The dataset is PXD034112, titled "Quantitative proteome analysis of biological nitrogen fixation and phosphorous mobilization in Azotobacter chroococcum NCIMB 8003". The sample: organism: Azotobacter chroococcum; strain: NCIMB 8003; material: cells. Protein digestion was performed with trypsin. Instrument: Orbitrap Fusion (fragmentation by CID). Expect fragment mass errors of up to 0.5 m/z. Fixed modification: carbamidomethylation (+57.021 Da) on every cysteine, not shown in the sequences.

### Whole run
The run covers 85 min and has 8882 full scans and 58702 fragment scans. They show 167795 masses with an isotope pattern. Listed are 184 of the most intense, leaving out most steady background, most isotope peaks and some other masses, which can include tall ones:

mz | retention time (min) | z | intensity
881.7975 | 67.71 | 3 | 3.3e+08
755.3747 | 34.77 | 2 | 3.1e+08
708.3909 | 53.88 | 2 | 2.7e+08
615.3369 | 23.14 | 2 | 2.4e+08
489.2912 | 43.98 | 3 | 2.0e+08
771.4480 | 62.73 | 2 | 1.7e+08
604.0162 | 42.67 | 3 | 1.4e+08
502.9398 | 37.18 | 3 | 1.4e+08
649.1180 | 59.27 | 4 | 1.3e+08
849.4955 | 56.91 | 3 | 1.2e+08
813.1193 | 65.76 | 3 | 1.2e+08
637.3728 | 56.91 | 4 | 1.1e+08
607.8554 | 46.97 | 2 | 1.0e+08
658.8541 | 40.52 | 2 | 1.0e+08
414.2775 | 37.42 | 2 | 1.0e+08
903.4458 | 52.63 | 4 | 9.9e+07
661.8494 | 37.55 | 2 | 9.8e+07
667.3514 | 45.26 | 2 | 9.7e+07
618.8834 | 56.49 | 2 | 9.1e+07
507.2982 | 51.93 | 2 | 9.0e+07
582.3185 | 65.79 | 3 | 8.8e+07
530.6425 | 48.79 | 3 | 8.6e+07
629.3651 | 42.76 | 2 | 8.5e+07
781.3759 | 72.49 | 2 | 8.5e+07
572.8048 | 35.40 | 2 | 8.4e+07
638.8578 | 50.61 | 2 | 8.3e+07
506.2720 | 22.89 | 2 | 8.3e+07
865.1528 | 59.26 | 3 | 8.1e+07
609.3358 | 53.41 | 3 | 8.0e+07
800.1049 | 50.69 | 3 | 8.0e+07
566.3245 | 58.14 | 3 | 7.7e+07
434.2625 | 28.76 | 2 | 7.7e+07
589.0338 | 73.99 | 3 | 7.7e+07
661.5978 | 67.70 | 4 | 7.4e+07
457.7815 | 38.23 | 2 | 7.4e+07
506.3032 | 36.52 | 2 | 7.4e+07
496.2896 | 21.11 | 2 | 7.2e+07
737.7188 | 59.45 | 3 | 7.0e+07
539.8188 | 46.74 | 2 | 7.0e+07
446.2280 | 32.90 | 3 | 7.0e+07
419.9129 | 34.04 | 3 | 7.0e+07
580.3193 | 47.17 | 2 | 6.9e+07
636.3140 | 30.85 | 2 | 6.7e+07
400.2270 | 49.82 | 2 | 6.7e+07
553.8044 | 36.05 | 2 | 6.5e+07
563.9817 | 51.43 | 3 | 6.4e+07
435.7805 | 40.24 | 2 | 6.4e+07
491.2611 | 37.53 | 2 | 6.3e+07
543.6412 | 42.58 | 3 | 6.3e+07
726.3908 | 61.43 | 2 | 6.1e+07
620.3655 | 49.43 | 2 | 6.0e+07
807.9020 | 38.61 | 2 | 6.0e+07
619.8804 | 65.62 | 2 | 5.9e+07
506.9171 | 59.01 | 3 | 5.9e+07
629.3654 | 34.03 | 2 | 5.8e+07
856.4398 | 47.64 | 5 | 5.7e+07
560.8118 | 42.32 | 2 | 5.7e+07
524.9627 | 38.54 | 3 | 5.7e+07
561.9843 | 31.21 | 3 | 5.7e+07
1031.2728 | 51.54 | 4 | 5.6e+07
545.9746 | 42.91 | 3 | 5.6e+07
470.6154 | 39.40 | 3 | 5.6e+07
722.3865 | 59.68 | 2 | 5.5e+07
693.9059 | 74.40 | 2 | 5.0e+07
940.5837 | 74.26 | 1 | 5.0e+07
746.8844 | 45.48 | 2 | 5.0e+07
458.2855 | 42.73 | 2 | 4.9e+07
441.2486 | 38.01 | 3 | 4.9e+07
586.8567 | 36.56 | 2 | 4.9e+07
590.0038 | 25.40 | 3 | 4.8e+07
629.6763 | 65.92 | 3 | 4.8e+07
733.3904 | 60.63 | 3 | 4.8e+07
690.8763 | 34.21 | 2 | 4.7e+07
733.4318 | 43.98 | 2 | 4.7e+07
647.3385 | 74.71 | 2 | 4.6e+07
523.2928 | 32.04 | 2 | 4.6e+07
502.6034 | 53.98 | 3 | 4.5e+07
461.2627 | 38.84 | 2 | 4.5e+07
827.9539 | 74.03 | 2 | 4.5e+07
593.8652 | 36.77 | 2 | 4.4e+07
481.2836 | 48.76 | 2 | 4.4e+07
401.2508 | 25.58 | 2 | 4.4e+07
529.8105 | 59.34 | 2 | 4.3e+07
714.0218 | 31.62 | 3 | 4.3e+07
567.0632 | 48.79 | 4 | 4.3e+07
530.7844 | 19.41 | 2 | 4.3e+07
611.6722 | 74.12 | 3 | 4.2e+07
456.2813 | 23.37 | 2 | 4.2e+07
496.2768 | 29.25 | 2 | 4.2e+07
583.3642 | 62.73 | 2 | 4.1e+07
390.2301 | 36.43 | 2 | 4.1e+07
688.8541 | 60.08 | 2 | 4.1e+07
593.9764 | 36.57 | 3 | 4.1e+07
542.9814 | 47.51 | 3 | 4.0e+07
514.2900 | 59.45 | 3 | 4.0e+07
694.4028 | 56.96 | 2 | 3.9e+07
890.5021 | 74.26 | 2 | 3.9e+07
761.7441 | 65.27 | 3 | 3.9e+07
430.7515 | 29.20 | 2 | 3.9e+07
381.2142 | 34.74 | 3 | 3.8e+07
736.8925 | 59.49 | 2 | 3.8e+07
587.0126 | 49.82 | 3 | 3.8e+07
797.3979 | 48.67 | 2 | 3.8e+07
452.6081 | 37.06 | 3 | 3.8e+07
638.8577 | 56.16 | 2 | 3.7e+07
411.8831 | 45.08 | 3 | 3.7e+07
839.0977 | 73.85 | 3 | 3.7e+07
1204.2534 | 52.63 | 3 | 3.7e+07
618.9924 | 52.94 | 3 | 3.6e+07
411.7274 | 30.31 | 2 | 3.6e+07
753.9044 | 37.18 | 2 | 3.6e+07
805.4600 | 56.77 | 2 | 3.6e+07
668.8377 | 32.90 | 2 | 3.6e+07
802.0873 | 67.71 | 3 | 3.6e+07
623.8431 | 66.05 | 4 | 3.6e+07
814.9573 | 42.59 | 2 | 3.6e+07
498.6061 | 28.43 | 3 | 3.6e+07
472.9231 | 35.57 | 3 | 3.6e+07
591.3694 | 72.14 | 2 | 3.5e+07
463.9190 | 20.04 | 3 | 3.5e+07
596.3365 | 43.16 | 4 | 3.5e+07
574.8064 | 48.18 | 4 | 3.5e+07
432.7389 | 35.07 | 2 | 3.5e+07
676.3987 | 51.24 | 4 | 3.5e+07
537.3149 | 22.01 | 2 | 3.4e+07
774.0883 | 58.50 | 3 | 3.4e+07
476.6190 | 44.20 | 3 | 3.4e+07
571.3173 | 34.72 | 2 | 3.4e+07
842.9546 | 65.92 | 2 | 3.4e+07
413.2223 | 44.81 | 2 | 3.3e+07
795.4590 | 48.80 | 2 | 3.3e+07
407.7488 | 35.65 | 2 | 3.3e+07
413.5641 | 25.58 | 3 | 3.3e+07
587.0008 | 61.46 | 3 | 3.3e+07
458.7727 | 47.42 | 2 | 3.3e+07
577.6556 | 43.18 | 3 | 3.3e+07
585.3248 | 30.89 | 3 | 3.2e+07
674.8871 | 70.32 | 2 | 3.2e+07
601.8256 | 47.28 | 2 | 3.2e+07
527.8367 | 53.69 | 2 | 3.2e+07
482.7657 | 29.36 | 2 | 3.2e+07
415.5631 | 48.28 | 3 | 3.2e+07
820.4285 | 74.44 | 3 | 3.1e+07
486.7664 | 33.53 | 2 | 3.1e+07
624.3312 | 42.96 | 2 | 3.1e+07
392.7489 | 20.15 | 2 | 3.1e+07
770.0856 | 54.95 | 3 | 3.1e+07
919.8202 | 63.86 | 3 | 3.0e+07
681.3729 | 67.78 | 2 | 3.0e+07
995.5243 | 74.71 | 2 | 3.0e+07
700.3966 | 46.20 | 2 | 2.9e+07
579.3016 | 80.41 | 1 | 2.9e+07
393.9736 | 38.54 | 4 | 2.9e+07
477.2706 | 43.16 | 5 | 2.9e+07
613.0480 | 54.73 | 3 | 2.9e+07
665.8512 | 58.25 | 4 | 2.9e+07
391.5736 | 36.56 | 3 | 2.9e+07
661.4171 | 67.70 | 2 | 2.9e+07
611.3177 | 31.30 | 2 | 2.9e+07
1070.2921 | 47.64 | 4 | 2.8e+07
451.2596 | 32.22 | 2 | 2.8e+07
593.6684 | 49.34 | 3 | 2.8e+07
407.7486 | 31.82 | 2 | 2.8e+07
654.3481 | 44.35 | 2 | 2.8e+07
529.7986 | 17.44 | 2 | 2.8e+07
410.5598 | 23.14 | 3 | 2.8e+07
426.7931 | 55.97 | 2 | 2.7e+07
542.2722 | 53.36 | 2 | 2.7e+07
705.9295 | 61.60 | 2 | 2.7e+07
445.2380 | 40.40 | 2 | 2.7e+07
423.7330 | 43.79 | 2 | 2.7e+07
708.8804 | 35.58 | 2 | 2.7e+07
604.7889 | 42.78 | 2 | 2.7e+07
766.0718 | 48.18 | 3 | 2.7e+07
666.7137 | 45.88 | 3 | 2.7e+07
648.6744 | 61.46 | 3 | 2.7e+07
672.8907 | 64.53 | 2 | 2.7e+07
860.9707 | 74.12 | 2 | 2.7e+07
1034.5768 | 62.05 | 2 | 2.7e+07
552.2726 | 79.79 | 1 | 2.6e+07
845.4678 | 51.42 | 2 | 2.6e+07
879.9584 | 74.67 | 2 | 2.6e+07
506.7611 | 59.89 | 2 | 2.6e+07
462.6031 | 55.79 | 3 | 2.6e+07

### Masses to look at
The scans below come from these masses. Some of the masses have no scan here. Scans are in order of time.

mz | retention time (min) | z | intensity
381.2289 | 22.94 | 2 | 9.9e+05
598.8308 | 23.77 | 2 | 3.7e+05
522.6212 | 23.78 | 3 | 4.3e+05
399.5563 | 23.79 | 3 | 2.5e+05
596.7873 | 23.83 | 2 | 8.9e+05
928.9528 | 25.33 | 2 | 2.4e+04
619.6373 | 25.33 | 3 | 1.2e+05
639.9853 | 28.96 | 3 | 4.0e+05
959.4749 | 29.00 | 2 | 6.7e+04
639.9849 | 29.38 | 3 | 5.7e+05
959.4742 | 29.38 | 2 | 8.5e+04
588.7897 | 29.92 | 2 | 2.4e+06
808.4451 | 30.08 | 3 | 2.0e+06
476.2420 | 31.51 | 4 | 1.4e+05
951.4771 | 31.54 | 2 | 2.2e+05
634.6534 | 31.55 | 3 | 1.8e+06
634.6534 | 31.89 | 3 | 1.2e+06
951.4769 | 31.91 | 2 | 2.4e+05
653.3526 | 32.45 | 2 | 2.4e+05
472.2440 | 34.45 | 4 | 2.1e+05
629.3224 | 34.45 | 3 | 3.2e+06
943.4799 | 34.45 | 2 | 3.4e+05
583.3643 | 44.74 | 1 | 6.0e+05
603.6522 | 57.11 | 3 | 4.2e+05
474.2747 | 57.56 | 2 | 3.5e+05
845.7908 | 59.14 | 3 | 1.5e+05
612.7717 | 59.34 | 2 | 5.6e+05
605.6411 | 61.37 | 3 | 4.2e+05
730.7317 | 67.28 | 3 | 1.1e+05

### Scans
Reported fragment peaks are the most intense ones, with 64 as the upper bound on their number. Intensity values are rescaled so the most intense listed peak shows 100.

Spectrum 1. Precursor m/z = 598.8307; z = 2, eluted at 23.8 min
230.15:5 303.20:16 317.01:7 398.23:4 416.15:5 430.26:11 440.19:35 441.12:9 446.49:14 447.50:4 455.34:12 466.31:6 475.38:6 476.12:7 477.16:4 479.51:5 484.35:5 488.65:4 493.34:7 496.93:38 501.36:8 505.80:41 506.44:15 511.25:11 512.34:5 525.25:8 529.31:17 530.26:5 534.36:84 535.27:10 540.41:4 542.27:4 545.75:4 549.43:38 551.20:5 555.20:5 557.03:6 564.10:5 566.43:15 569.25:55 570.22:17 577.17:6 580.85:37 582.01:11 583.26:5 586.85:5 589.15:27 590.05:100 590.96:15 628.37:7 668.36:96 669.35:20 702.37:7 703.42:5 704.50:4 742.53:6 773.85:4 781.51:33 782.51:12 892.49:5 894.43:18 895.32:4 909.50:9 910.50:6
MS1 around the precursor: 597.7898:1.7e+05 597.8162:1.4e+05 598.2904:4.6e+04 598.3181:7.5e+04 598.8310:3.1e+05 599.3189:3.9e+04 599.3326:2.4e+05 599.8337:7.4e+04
Marked peaks:
303.20 → y2
440.19 → y3
569.25 → y4
668.36 → y5
781.51 → y6
909.50 → y7
455.34 → y7++
505.80 → y8++
549.43 → y9++
416.15 → b4
529.31 → b5
628.37 → b6
894.43 → b8
551.20 → y4-H2O
892.49 → y7-NH3
446.49 → y7-H2O++
398.23 → b4-H2O
511.25 → b5-H2O
501.36 → a5
590.05 → prec-H2O++
441.12 → y3 iso1
530.26 → b5 iso1
570.22 → y4 iso1
669.35 → y5 iso1
782.51 → y6 iso1
895.32 → b8 iso1
910.50 → y7 iso1
Peptide: VSTQIVEHQR
Match confidence: firm, 99%

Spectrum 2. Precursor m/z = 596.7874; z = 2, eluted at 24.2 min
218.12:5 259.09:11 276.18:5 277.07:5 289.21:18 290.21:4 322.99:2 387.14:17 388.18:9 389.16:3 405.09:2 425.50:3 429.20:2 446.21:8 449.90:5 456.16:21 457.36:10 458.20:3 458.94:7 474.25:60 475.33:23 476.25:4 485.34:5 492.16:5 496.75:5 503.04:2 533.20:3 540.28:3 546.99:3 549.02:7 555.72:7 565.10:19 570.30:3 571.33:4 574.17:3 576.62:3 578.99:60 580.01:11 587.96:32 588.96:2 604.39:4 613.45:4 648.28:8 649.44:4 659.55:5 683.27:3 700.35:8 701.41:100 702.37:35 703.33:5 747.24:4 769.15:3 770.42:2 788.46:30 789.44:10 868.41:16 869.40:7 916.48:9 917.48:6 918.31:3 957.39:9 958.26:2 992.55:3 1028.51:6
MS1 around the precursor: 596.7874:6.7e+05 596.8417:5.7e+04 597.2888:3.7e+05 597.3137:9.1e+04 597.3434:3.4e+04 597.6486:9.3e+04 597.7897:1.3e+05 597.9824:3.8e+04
Marked peaks:
218.12 → y2
289.21 → y3
475.33 → y5
604.39 → y6
701.41 → y7
788.46 → y8
916.48 → y9
277.07 → b2
405.09 → b3
492.16 → b4
770.42 → y8-H2O
259.09 → b2-H2O
387.14 → b3-H2O
474.25 → b4-H2O
571.33 → b5-H2O
700.35 → b6-H2O
957.39 → b9-H2O
1028.51 → b10-H2O
587.96 → prec-H2O++
476.25 → y5 iso1
702.37 → y7 iso1
789.44 → y8 iso1
917.48 → y9 iso1
958.26 → b9-H2O iso1
Peptide: EM(ox)QSPESVAAK
Match confidence: firm, 99%

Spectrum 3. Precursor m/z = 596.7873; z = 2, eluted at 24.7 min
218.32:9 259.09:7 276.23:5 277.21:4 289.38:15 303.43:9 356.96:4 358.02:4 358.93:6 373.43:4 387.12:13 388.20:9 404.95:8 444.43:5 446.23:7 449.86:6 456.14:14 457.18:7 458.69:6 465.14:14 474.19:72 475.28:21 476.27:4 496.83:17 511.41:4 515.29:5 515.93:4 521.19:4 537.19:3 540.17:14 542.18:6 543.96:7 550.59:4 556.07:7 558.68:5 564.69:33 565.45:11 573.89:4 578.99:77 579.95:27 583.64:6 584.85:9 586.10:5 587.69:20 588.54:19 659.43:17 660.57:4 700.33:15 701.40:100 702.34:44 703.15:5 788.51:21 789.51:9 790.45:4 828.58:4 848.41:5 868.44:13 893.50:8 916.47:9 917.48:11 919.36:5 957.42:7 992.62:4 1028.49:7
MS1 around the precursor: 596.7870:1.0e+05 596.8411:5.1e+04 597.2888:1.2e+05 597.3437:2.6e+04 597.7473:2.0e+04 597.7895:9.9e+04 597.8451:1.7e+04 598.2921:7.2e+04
Same precursor as scan 2. Shared peaks include that scan's y2, y3, y5, y7, y8 and y9.
Marked peaks:
218.32 → y2
289.38 → y3
475.28 → y5
701.40 → y7
788.51 → y8
916.47 → y9
259.09 → b2-H2O
387.12 → b3-H2O
474.19 → b4-H2O
700.33 → b6-H2O
957.42 → b9-H2O
1028.49 → b10-H2O
587.69 → prec-H2O++
476.27 → y5 iso1
702.34 → y7 iso1
789.51 → y8 iso1
Peptide: EM(ox)QSPESVAAK
Match confidence: firm, 99%

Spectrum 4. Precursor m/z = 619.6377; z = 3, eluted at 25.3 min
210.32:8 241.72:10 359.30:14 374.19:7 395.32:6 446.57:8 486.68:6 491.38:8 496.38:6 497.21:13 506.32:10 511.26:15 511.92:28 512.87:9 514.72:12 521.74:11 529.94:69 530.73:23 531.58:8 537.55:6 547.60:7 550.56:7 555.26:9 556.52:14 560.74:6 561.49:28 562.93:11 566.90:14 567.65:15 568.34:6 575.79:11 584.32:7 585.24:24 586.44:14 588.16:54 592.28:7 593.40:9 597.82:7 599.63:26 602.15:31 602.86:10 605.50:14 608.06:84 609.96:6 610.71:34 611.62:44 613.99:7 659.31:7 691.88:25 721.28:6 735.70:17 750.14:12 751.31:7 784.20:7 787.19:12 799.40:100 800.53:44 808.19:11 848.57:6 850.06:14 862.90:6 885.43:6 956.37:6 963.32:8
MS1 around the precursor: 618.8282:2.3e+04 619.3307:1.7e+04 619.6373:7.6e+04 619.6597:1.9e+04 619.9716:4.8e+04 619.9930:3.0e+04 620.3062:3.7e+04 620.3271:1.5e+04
Marked peaks:
359.30 → y3
588.16 → y5
659.31 → y6
529.94 → y10++
850.06 → y16++
750.14 → b15++
799.40 → b8 or y15++
Peptide: ASTESHADVGDKANDALR
Match confidence: good, 90%

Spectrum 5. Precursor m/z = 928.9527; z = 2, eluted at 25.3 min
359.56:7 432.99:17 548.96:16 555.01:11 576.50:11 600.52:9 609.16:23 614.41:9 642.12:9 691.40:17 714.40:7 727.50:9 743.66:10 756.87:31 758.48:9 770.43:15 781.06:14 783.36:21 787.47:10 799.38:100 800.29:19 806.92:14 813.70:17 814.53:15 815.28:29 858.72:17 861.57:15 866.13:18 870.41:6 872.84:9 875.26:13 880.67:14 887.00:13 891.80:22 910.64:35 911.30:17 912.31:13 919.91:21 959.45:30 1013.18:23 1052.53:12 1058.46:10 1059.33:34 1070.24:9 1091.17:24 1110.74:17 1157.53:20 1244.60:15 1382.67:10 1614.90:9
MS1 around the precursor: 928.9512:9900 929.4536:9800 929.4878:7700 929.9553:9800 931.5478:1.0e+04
Marked peaks:
359.56 → y3
787.47 → y7
959.45 → y9
1058.46 → y10
1244.60 → y12
691.40 → y13++
799.38 → b8
1070.24 → b11
770.43 → y7-NH3
1052.53 → b11-H2O
870.41 → a9
919.91 → prec-H2O++
800.29 → b8 iso1
Peptide: ASTESHADVGDKANDALR
Match confidence: good, 90%

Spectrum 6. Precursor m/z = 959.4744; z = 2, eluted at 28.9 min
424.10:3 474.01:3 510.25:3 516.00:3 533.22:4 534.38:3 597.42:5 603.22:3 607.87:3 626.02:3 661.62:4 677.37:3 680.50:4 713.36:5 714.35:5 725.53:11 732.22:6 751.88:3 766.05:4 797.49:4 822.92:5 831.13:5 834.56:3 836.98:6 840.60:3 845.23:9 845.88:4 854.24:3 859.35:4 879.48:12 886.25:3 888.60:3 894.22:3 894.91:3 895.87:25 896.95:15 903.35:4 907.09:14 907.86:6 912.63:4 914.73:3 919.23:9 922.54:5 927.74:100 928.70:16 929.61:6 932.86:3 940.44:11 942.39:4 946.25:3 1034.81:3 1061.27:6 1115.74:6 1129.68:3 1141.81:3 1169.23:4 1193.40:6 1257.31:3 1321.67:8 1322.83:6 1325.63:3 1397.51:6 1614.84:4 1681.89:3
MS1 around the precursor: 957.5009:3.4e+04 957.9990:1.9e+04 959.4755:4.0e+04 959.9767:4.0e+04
Marked peaks:
1321.67 → y12
661.62 → y12++
895.87 → y16++
725.53 → b7
1614.84 → b16
888.60 → y8-H2O
1322.83 → y12 iso1
Peptide: GAM(ox)LAHKASEEGVM(ox)VAER
Match confidence: good, 90%

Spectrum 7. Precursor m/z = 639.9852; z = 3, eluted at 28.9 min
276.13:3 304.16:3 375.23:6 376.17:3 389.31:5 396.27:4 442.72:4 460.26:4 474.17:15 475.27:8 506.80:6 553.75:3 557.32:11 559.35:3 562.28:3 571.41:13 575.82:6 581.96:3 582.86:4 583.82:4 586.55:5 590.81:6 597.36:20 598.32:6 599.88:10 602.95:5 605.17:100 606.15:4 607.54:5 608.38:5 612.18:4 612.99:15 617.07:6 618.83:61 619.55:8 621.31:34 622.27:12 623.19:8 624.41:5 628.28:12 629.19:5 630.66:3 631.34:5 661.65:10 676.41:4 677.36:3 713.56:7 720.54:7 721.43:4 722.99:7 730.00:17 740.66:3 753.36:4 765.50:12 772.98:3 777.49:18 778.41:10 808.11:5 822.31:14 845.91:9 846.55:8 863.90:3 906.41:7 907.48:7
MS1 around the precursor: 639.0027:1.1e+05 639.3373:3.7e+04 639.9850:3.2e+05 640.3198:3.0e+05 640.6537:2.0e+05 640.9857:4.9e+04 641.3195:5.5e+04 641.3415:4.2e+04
Marked peaks:
304.16 → y2
375.23 → y3
474.17 → y4
621.31 → y5
720.54 → y6
777.49 → y7
906.41 → y8
661.65 → y12++
730.00 → y13++
765.50 → y14++
822.31 → y15++
276.13 → b3
460.26 → b5
571.41 → b11++
599.88 → b12++
597.36 → b6 or y11++
622.27 → y5 iso1
721.43 → y6 iso1
778.41 → y7 iso1
Peptide: GAM(ox)LAHKASEEGVM(ox)VAER
Match confidence: firm, 99%

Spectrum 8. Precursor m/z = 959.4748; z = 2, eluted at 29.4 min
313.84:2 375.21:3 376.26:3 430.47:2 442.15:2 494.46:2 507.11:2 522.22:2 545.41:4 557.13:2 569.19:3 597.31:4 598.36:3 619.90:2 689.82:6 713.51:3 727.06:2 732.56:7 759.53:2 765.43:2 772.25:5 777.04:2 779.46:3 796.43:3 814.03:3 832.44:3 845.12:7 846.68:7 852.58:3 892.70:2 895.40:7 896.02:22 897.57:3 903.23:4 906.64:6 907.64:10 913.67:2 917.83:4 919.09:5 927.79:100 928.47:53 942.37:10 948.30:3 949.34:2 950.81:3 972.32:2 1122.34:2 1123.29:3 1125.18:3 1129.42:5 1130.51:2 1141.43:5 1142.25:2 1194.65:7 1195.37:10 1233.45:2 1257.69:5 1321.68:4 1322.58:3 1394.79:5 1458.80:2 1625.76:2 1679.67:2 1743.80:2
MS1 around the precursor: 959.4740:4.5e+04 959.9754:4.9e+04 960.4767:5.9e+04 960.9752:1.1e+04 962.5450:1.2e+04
Marked peaks:
375.21 → y3
906.64 → y8
1321.68 → y12
1458.80 → y13
895.40 → y16++
597.31 → b6
796.43 → b8
1141.43 → b11
1743.80 → b17
779.46 → b8-NH3
1142.25 → b11 iso1
1322.58 → y12 iso1
Peptide: GAM(ox)LAHKASEEGVM(ox)VAER
Match confidence: good, 90%

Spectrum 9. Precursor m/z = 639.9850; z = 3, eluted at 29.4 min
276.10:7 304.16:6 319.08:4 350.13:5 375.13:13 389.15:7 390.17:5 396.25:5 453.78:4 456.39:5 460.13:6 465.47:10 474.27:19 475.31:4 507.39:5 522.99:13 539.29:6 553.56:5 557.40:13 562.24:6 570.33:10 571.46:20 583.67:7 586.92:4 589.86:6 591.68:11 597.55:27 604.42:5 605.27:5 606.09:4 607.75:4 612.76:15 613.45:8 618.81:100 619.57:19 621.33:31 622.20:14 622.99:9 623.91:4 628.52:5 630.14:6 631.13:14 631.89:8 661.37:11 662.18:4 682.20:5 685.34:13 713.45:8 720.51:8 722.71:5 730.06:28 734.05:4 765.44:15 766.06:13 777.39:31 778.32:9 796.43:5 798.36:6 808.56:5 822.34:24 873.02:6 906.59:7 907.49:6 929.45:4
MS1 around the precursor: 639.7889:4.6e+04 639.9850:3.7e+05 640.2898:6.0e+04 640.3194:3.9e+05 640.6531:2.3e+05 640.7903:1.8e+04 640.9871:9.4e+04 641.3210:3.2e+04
The same precursor as scan 7. Shared peaks include scan 7's y5, y6, y7, y8, y12++, y13++, y14++ and y15++.
Marked peaks:
304.16 → y2
375.13 → y3
474.27 → y4
621.33 → y5
720.51 → y6
777.39 → y7
906.59 → y8
661.37 → y12++
730.06 → y13++
765.44 → y14++
822.34 → y15++
276.10 → b3
389.15 → b4
460.13 → b5
796.43 → b8
571.46 → b11++
597.55 → y11++ or y16+++
475.31 → y4 iso1
622.20 → y5 iso1
778.32 → y7 iso1
Peptide: GAM(ox)LAHKASEEGVM(ox)VAER
Match confidence: firm, 99%

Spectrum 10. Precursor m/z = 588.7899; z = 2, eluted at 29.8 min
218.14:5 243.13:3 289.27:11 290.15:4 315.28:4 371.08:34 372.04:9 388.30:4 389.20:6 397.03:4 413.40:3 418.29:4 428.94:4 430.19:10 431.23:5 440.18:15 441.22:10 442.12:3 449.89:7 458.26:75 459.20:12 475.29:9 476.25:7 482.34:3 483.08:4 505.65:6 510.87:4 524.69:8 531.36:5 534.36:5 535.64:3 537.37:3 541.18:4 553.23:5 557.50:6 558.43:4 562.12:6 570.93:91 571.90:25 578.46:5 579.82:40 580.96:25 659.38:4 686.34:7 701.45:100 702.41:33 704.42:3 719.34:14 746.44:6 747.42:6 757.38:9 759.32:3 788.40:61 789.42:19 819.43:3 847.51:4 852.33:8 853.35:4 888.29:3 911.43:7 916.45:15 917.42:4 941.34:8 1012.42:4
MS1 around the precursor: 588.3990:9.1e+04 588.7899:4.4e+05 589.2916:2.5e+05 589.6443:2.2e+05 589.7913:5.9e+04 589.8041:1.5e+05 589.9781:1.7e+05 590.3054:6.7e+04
Compared with scan 3, the neutral mass is about 15.99 Da lighter. Shared peaks include scan 3's y2, y3, y5, y7, y8 and y9.
Marked peaks:
218.14 → y2
289.27 → y3
388.30 → y4
475.29 → y5
701.45 → y7
788.40 → y8
916.45 → y9
389.20 → b3
888.29 → b8
243.13 → b2-H2O
371.08 → b3-H2O
458.26 → b4-H2O
1012.42 → b10-H2O
579.82 → prec-H2O++
917.42 → y9 iso1
Peptide: EMQSPESVAAK
Match confidence: firm, 99%

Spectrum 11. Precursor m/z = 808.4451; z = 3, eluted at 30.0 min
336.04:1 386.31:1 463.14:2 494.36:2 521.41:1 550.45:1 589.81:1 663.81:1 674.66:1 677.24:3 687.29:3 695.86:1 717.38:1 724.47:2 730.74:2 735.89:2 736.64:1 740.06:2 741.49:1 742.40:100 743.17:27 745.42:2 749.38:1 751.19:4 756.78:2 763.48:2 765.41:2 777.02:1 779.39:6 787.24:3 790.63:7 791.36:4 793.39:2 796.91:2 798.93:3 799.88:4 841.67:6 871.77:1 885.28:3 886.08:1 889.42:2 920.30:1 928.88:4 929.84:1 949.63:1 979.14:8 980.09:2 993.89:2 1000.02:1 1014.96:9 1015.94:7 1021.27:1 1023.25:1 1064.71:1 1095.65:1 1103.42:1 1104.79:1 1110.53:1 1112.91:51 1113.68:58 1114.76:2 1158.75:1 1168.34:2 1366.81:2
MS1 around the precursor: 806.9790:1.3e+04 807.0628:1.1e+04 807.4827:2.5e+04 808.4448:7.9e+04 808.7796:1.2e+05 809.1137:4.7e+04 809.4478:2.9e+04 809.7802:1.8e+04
Marked peaks:
885.28 → y15++
979.14 → y17++
1014.96 → y18++
1112.91 → y20++
724.47 → b8-H2O
742.40 → b8 or y20+++
Peptide: AQPVATSSVSTEHEKKQVEVLR
Match confidence: firm, 99%

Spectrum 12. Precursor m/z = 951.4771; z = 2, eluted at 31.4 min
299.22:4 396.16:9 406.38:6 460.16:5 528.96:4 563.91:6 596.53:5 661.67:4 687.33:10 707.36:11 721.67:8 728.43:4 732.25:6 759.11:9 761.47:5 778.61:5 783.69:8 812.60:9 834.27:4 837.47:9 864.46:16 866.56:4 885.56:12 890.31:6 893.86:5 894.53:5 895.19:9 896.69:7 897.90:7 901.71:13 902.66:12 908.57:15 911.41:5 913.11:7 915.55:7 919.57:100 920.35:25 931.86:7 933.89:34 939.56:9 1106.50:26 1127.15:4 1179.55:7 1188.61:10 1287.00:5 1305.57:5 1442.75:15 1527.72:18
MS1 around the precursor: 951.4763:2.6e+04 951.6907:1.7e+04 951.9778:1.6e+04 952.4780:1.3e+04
Compared with scan 9, this peptide measures about 15.99 Da lighter. Recurring here: scan 9's b5. Moved by the same mass, divided by the ion's charge: that scan's y7 to 761.47, y8 to 890.31, y13++ to 721.67.
Marked peaks:
761.47 → y7
890.31 → y8
1106.50 → y10
1305.57 → y12
1442.75 → y13
721.67 → y13++
460.16 → b5
1527.72 → b15
864.46 → b17++
687.33 → y6-NH3
707.36 → b7-H2O
866.56 → b9-NH3
Peptide: GAM(ox)LAHKASEEGVMVAER
Match confidence: good, 90%

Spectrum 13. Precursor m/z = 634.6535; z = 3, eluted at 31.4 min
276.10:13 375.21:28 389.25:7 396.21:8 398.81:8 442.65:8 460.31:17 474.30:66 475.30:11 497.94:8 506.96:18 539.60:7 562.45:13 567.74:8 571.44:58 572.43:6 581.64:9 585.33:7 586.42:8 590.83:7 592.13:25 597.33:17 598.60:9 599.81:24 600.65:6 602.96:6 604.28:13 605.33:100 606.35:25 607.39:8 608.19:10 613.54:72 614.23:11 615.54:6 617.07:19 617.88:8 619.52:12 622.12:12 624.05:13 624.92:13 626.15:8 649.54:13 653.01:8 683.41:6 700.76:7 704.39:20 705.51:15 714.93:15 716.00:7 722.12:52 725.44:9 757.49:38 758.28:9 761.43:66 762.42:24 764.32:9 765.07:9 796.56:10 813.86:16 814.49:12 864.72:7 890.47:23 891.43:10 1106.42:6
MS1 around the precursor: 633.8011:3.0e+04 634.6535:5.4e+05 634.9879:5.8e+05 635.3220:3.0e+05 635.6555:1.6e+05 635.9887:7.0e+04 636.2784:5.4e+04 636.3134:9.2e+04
The same neutral mass as scan 12, at another charge and at about the same time. Recurring here: scan 12's b5, b17++, y7, y8, y10 and y13++.
Marked peaks:
375.21 → y3
474.30 → y4
605.33 → y5
704.39 → y6
761.43 → y7
890.47 → y8
1106.42 → y10
722.12 → y13++
757.49 → y14++
813.86 → y15++
276.10 → b3
389.25 → b4
460.31 → b5
597.33 → b6
725.44 → b7
796.56 → b8
398.81 → b8++
506.96 → b10++
571.44 → b11++
599.81 → b12++
649.54 → b13++
714.93 → b14++
764.32 → b15++
864.72 → b17++
497.94 → b10-H2O++
562.45 → b11-H2O++
590.83 → b12-H2O++
475.30 → y4 iso1
606.35 → y5 iso1
762.42 → y7 iso1
891.43 → y8 iso1
Peptide: GAM(ox)LAHKASEEGVMVAER
Match confidence: firm, 99%

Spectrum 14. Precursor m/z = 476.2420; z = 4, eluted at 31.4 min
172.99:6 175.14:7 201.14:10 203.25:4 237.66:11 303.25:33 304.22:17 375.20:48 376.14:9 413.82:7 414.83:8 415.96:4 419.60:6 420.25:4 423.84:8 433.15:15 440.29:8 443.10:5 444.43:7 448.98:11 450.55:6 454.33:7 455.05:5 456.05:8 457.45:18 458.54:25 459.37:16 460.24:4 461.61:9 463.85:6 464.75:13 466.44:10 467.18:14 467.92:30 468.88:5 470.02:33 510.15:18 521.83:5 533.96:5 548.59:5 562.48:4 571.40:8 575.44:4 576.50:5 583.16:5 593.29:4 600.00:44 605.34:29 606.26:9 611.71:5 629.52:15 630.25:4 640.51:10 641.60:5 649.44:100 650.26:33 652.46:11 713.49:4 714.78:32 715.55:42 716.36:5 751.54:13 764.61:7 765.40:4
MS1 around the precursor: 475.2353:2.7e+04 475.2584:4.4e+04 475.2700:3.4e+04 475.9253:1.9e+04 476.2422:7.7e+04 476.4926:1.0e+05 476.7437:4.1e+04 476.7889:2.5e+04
The same neutral mass as scan 13, at another charge and at about the same time. Shared peaks include that scan's b11++, b12++, b13++, b14++, b15++, y3 and y5.
Marked peaks:
175.14 → y1
375.20 → y3
237.66 → y4++
605.34 → y5
303.25 → y5++
571.40 → b11++
600.00 → b12++
649.44 → b13++
714.78 → b14++
764.61 → b15++
640.51 → b13-H2O++
510.15 → y9++ or b15+++
376.14 → y3 iso1
606.26 → y5 iso1
Peptide: GAM(ox)LAHKASEEGVMVAER
Match confidence: firm, 99%

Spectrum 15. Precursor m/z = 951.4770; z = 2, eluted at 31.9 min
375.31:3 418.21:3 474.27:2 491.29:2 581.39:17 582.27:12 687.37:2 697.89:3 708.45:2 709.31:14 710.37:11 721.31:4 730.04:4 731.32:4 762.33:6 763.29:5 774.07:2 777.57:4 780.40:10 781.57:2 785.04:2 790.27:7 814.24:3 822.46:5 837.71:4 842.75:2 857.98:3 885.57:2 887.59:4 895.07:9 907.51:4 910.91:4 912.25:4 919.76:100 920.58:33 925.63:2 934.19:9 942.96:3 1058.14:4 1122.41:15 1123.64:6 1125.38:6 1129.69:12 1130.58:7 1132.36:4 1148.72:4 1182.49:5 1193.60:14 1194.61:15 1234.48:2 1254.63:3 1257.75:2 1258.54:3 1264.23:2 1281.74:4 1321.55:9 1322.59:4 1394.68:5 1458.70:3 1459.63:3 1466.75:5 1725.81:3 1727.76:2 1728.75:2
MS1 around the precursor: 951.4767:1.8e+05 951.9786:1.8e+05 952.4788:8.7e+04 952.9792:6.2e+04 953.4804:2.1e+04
Against scan 9, the neutral mass is about 15.99 Da lighter. The peaks in common include that scan's y4 and y13++. Shifted by that mass: that scan's b8 to 780.40.
Marked peaks:
474.27 → y4
1122.41 → y10
1193.60 → y11
1321.55 → y12
1458.70 → y13
730.04 → y13++
887.59 → y16++
581.39 → b6
709.31 → b7
780.40 → b8
1125.38 → b11
1182.49 → b12
1727.76 → b17
762.33 → b8-H2O
781.57 → b8 iso1
1322.59 → y12 iso1
1459.63 → y13 iso1
1728.75 → b17 iso1
Peptide: GAMLAHKASEEGVM(ox)VAER
Match confidence: firm, 99%

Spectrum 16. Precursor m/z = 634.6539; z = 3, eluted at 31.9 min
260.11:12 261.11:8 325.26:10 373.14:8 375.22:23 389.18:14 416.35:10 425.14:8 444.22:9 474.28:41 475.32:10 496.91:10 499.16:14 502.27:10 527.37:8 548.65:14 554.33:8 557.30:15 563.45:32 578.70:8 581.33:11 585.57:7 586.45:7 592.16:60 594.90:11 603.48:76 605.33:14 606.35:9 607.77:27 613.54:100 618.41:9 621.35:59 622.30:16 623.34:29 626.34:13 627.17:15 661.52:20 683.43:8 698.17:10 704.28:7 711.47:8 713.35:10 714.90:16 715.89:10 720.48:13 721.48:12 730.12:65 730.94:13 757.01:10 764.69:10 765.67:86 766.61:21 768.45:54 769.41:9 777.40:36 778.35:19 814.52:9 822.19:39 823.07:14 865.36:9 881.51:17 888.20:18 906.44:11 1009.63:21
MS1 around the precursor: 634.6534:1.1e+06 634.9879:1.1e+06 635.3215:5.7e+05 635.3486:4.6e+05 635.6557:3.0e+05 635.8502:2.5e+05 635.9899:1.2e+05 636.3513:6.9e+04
Same neutral mass as scan 15, at another charge and at about the same time. Recurring here: scan 15's b6, y4 and y13++.
Marked peaks:
375.22 → y3
474.28 → y4
621.35 → y5
720.48 → y6
777.40 → y7
906.44 → y8
661.52 → y12++
730.12 → y13++
765.67 → y14++
822.19 → y15++
260.11 → b3
373.14 → b4
444.22 → b5
581.33 → b6
499.16 → b10++
563.45 → b11++
714.90 → b14++
764.69 → b15++
425.14 → b9-H2O++
554.33 → b11-H2O++
592.16 → b12++ or y16+++
475.32 → y4 iso1
622.30 → y5 iso1
778.35 → y7 iso1
Peptide: GAMLAHKASEEGVM(ox)VAER
Match confidence: firm, 99%

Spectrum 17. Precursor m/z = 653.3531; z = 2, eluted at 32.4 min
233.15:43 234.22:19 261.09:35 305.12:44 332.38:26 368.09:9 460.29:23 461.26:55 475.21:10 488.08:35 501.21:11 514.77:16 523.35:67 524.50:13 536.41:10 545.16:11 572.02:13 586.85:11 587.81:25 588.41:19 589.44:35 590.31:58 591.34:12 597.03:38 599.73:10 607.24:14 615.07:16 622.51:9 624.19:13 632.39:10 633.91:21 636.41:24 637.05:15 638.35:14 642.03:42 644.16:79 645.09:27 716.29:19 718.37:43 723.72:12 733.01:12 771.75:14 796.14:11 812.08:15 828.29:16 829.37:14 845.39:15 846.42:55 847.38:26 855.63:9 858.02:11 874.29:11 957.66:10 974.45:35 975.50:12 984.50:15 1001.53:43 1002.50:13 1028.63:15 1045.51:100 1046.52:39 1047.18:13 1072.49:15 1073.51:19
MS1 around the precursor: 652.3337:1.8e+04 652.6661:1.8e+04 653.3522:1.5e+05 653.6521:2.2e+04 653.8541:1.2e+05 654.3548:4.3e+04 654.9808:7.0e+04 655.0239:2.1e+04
Marked peaks:
305.12 → y3
461.26 → y5
590.31 → y6
718.37 → y7
846.42 → y8
974.45 → y9
488.08 → y9++
1045.51 → y10
523.35 → y10++
597.03 → y11++
261.09 → b2
460.29 → b4
716.29 → b6
845.39 → b7
1001.53 → b9
1072.49 → b10
984.50 → b9-NH3
233.15 → a2
644.16 → prec-H2O++
591.34 → y6 iso1
847.38 → y8 iso1
975.50 → y9 iso1
1002.50 → b9 iso1
1046.52 → y10 iso1
Peptide: IFAQQQEGVASK
Match confidence: firm, 99%

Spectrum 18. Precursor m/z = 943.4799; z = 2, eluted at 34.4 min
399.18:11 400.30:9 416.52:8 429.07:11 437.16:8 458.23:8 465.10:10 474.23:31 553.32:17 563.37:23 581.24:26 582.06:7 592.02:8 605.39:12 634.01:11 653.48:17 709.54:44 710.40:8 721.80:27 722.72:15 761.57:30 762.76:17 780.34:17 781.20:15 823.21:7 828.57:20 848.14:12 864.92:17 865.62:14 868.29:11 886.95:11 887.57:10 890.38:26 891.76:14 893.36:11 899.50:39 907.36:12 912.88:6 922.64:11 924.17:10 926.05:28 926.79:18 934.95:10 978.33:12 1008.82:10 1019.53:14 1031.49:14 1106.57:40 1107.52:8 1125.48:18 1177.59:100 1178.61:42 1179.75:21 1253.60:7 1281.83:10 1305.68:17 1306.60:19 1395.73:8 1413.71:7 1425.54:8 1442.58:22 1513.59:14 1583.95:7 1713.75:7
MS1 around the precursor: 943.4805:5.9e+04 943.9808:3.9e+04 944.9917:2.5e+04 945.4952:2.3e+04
Relative to scan 13, this peptide measures about 15.99 Da lighter. Recurring here: scan 13's y4, y5, y7, y8, y10 and y13++. Moved by the same mass, divided by the ion's charge: that scan's b6 to 581.24, b7 to 709.54, b8 to 780.34, b12++ to 592.02.
Marked peaks:
474.23 → y4
605.39 → y5
761.57 → y7
890.38 → y8
1019.53 → y9
1106.57 → y10
1177.59 → y11
1305.68 → y12
653.48 → y12++
1442.58 → y13
721.80 → y13++
1513.59 → y14
581.24 → b6
709.54 → b7
780.34 → b8
1125.48 → b11
592.02 → b12++
978.33 → b10-H2O
1395.73 → b14-NH3
553.32 → a6
1253.60 → a13
563.37 → b6-H2O or b11++
582.06 → b6 iso1
710.40 → b7 iso1
762.76 → y7 iso1
1178.61 → y11 iso1
Peptide: GAMLAHKASEEGVMVAER
Match confidence: firm, 99%

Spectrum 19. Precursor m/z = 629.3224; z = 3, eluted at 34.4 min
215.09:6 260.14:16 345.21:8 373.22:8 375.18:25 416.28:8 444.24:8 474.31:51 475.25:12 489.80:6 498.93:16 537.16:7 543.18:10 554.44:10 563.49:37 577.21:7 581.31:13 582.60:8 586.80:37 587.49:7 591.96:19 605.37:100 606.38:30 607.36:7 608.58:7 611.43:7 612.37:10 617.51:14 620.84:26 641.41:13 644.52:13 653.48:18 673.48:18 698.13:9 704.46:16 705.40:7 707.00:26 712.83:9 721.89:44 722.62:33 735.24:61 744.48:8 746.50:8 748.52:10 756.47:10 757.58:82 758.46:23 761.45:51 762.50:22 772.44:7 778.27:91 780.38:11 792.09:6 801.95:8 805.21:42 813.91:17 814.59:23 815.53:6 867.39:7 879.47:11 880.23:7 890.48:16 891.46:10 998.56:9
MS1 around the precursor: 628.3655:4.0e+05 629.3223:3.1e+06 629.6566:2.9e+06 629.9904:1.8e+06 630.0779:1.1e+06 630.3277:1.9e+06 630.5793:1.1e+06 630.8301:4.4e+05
Same neutral mass as scan 18, at another charge and at about the same time. Recurring here: that scan's b8, b12++, y4, y5, y7, y8, y12++ and y13++.
Marked peaks:
375.18 → y3
474.31 → y4
605.37 → y5
704.46 → y6
761.45 → y7
890.48 → y8
653.48 → y12++
721.89 → y13++
757.58 → y14++
813.91 → y15++
543.18 → y15+++
879.47 → y16++
586.80 → y16+++
260.14 → b3
373.22 → b4
444.24 → b5
581.31 → b6
780.38 → b8
867.39 → b9
498.93 → b10++
563.49 → b11++
591.96 → b12++
641.41 → b13++
707.00 → b14++
756.47 → b15++
792.09 → b16++
644.52 → y12-H2O++
489.80 → b10-H2O++
345.21 → a4
416.28 → a5
475.25 → y4 iso1
606.38 → y5 iso1
705.40 → y6 iso1
762.50 → y7 iso1
891.46 → y8 iso1
Peptide: GAMLAHKASEEGVMVAER
Match confidence: firm, 99%

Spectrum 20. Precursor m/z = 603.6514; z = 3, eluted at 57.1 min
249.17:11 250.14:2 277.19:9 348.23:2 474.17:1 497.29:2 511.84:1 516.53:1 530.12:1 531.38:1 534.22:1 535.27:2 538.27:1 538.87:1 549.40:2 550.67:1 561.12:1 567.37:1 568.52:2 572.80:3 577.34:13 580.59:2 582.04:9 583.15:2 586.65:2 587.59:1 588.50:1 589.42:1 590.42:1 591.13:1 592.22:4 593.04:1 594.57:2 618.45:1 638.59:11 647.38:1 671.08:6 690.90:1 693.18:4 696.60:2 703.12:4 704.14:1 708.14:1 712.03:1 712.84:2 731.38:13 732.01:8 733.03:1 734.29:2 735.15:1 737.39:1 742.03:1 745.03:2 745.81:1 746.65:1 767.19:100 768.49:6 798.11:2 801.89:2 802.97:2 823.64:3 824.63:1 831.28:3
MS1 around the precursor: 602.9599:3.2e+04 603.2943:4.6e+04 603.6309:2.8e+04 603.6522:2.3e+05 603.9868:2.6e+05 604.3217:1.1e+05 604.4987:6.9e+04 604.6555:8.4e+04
Marked peaks:
582.04 → y9++
638.59 → y10++
703.12 → y11++
731.38 → y12++
767.19 → y13++
823.64 → y14++
277.19 → b2
572.80 → y9-H2O++
249.17 → a2
Peptide: YLAGELSEEEFRPLR
Match confidence: good, 95%

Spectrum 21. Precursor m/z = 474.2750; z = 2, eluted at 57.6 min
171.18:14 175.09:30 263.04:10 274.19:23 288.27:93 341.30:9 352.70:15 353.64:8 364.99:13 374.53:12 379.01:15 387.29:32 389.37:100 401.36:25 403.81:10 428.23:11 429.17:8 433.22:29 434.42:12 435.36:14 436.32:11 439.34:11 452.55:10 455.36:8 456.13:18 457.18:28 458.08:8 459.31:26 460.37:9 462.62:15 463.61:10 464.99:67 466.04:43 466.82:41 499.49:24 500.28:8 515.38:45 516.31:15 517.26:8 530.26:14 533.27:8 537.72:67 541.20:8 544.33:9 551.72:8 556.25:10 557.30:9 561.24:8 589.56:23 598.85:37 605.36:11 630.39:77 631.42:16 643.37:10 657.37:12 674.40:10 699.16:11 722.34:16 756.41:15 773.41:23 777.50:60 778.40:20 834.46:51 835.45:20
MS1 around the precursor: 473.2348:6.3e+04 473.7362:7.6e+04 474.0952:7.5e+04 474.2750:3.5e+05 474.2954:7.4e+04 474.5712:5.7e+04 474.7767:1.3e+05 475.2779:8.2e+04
Marked peaks:
175.09 → y1
274.19 → y2
387.29 → y3
515.38 → y4
630.39 → y5
777.50 → y6
389.37 → y6++
834.46 → y7
171.18 → b2
433.22 → b4
561.24 → b5
674.40 → b6
773.41 → b7
657.37 → b6-NH3
756.41 → b7-NH3
464.99 → prec-H2O++
516.31 → y4 iso1
631.42 → y5 iso1
778.40 → y6 iso1
835.45 → y7 iso1
Peptide: LGFDQLVR
Match confidence: firm, 99%

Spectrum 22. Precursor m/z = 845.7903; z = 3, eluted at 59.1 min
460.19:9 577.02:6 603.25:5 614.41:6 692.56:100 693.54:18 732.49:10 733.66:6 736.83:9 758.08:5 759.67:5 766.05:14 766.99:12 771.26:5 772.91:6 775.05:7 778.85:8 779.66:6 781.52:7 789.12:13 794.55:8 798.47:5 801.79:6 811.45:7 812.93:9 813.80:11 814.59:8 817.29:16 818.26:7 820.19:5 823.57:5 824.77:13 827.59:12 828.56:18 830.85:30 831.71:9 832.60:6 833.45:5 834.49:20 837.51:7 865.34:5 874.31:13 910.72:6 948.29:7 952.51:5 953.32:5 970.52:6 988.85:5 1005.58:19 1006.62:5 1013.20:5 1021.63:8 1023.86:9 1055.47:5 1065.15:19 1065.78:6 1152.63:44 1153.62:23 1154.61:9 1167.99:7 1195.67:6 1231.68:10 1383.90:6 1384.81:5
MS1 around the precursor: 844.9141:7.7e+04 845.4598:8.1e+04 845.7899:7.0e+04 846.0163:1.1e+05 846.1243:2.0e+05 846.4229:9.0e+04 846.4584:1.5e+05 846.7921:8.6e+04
Marked peaks:
603.25 → y5
817.29 → y7
1005.58 → y9
1383.90 → y13
692.56 → y13++
1013.20 → y19++
837.51 → b8
1152.63 → b11
577.02 → b11++
766.05 → b15++
794.55 → b16++
910.72 → b18++
1231.68 → b12-H2O
818.26 → y7 iso1
1153.62 → b11 iso1
1384.81 → y13 iso1
Peptide: AEPGRVQVSVEPPIAGMTIDNQVK
Match confidence: good, 90%

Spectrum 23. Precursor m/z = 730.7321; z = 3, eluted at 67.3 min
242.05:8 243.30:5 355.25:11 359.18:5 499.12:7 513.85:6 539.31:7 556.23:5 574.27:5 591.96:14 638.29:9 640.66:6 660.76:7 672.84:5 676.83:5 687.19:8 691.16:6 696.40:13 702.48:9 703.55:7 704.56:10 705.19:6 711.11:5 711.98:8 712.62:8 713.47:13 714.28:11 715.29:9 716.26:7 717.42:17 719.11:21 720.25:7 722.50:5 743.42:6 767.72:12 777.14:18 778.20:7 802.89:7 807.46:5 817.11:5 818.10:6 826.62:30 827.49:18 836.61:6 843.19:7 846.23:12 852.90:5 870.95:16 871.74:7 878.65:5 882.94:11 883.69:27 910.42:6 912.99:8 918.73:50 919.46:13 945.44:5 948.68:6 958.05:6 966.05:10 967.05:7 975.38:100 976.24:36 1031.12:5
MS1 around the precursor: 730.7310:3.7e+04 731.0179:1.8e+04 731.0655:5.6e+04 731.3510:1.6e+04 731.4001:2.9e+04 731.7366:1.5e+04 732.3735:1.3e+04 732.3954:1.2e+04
Marked peaks:
359.18 → y3
556.23 → y10++
591.96 → y11++
712.62 → y13++
777.14 → y14++
826.62 → y15++
882.94 → y16++
918.73 → y17++
975.38 → y18++
242.05 → b2
355.25 → b3
539.31 → b5
638.29 → b6
807.46 → y7-NH3
966.05 → y18-H2O++
Peptide: LQLAIVEQLADGDSHIQPSR
Match confidence: firm, 99%

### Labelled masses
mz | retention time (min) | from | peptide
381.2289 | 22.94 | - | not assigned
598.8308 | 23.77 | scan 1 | VSTQIVEHQR
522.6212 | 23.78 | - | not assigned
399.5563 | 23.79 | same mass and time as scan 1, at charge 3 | VSTQIVEHQR
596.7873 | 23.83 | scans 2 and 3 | EM(ox)QSPESVAAK
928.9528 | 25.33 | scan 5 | ASTESHADVGDKANDALR
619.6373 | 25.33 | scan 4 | ASTESHADVGDKANDALR
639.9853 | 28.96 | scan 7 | GAM(ox)LAHKASEEGVM(ox)VAER
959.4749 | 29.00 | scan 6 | GAM(ox)LAHKASEEGVM(ox)VAER
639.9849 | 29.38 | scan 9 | GAM(ox)LAHKASEEGVM(ox)VAER
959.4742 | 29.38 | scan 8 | GAM(ox)LAHKASEEGVM(ox)VAER
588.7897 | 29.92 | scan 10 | EMQSPESVAAK
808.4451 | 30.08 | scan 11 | AQPVATSSVSTEHEKKQVEVLR
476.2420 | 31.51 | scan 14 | GAM(ox)LAHKASEEGVMVAER
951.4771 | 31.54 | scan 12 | GAM(ox)LAHKASEEGVMVAER
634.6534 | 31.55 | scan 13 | GAM(ox)LAHKASEEGVMVAER
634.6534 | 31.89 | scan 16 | GAMLAHKASEEGVM(ox)VAER
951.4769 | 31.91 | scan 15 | GAMLAHKASEEGVM(ox)VAER
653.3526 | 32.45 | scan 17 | IFAQQQEGVASK
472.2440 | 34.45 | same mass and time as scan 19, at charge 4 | GAMLAHKASEEGVMVAER
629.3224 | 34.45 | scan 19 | GAMLAHKASEEGVMVAER
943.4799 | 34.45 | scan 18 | GAMLAHKASEEGVMVAER
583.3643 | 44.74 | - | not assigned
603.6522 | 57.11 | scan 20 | YLAGELSEEEFRPLR
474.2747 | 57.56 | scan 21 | LGFDQLVR
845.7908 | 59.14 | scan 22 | AEPGRVQVSVEPPIAGMTIDNQVK
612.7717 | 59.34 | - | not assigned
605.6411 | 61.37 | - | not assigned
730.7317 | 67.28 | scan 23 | LQLAIVEQLADGDSHIQPSR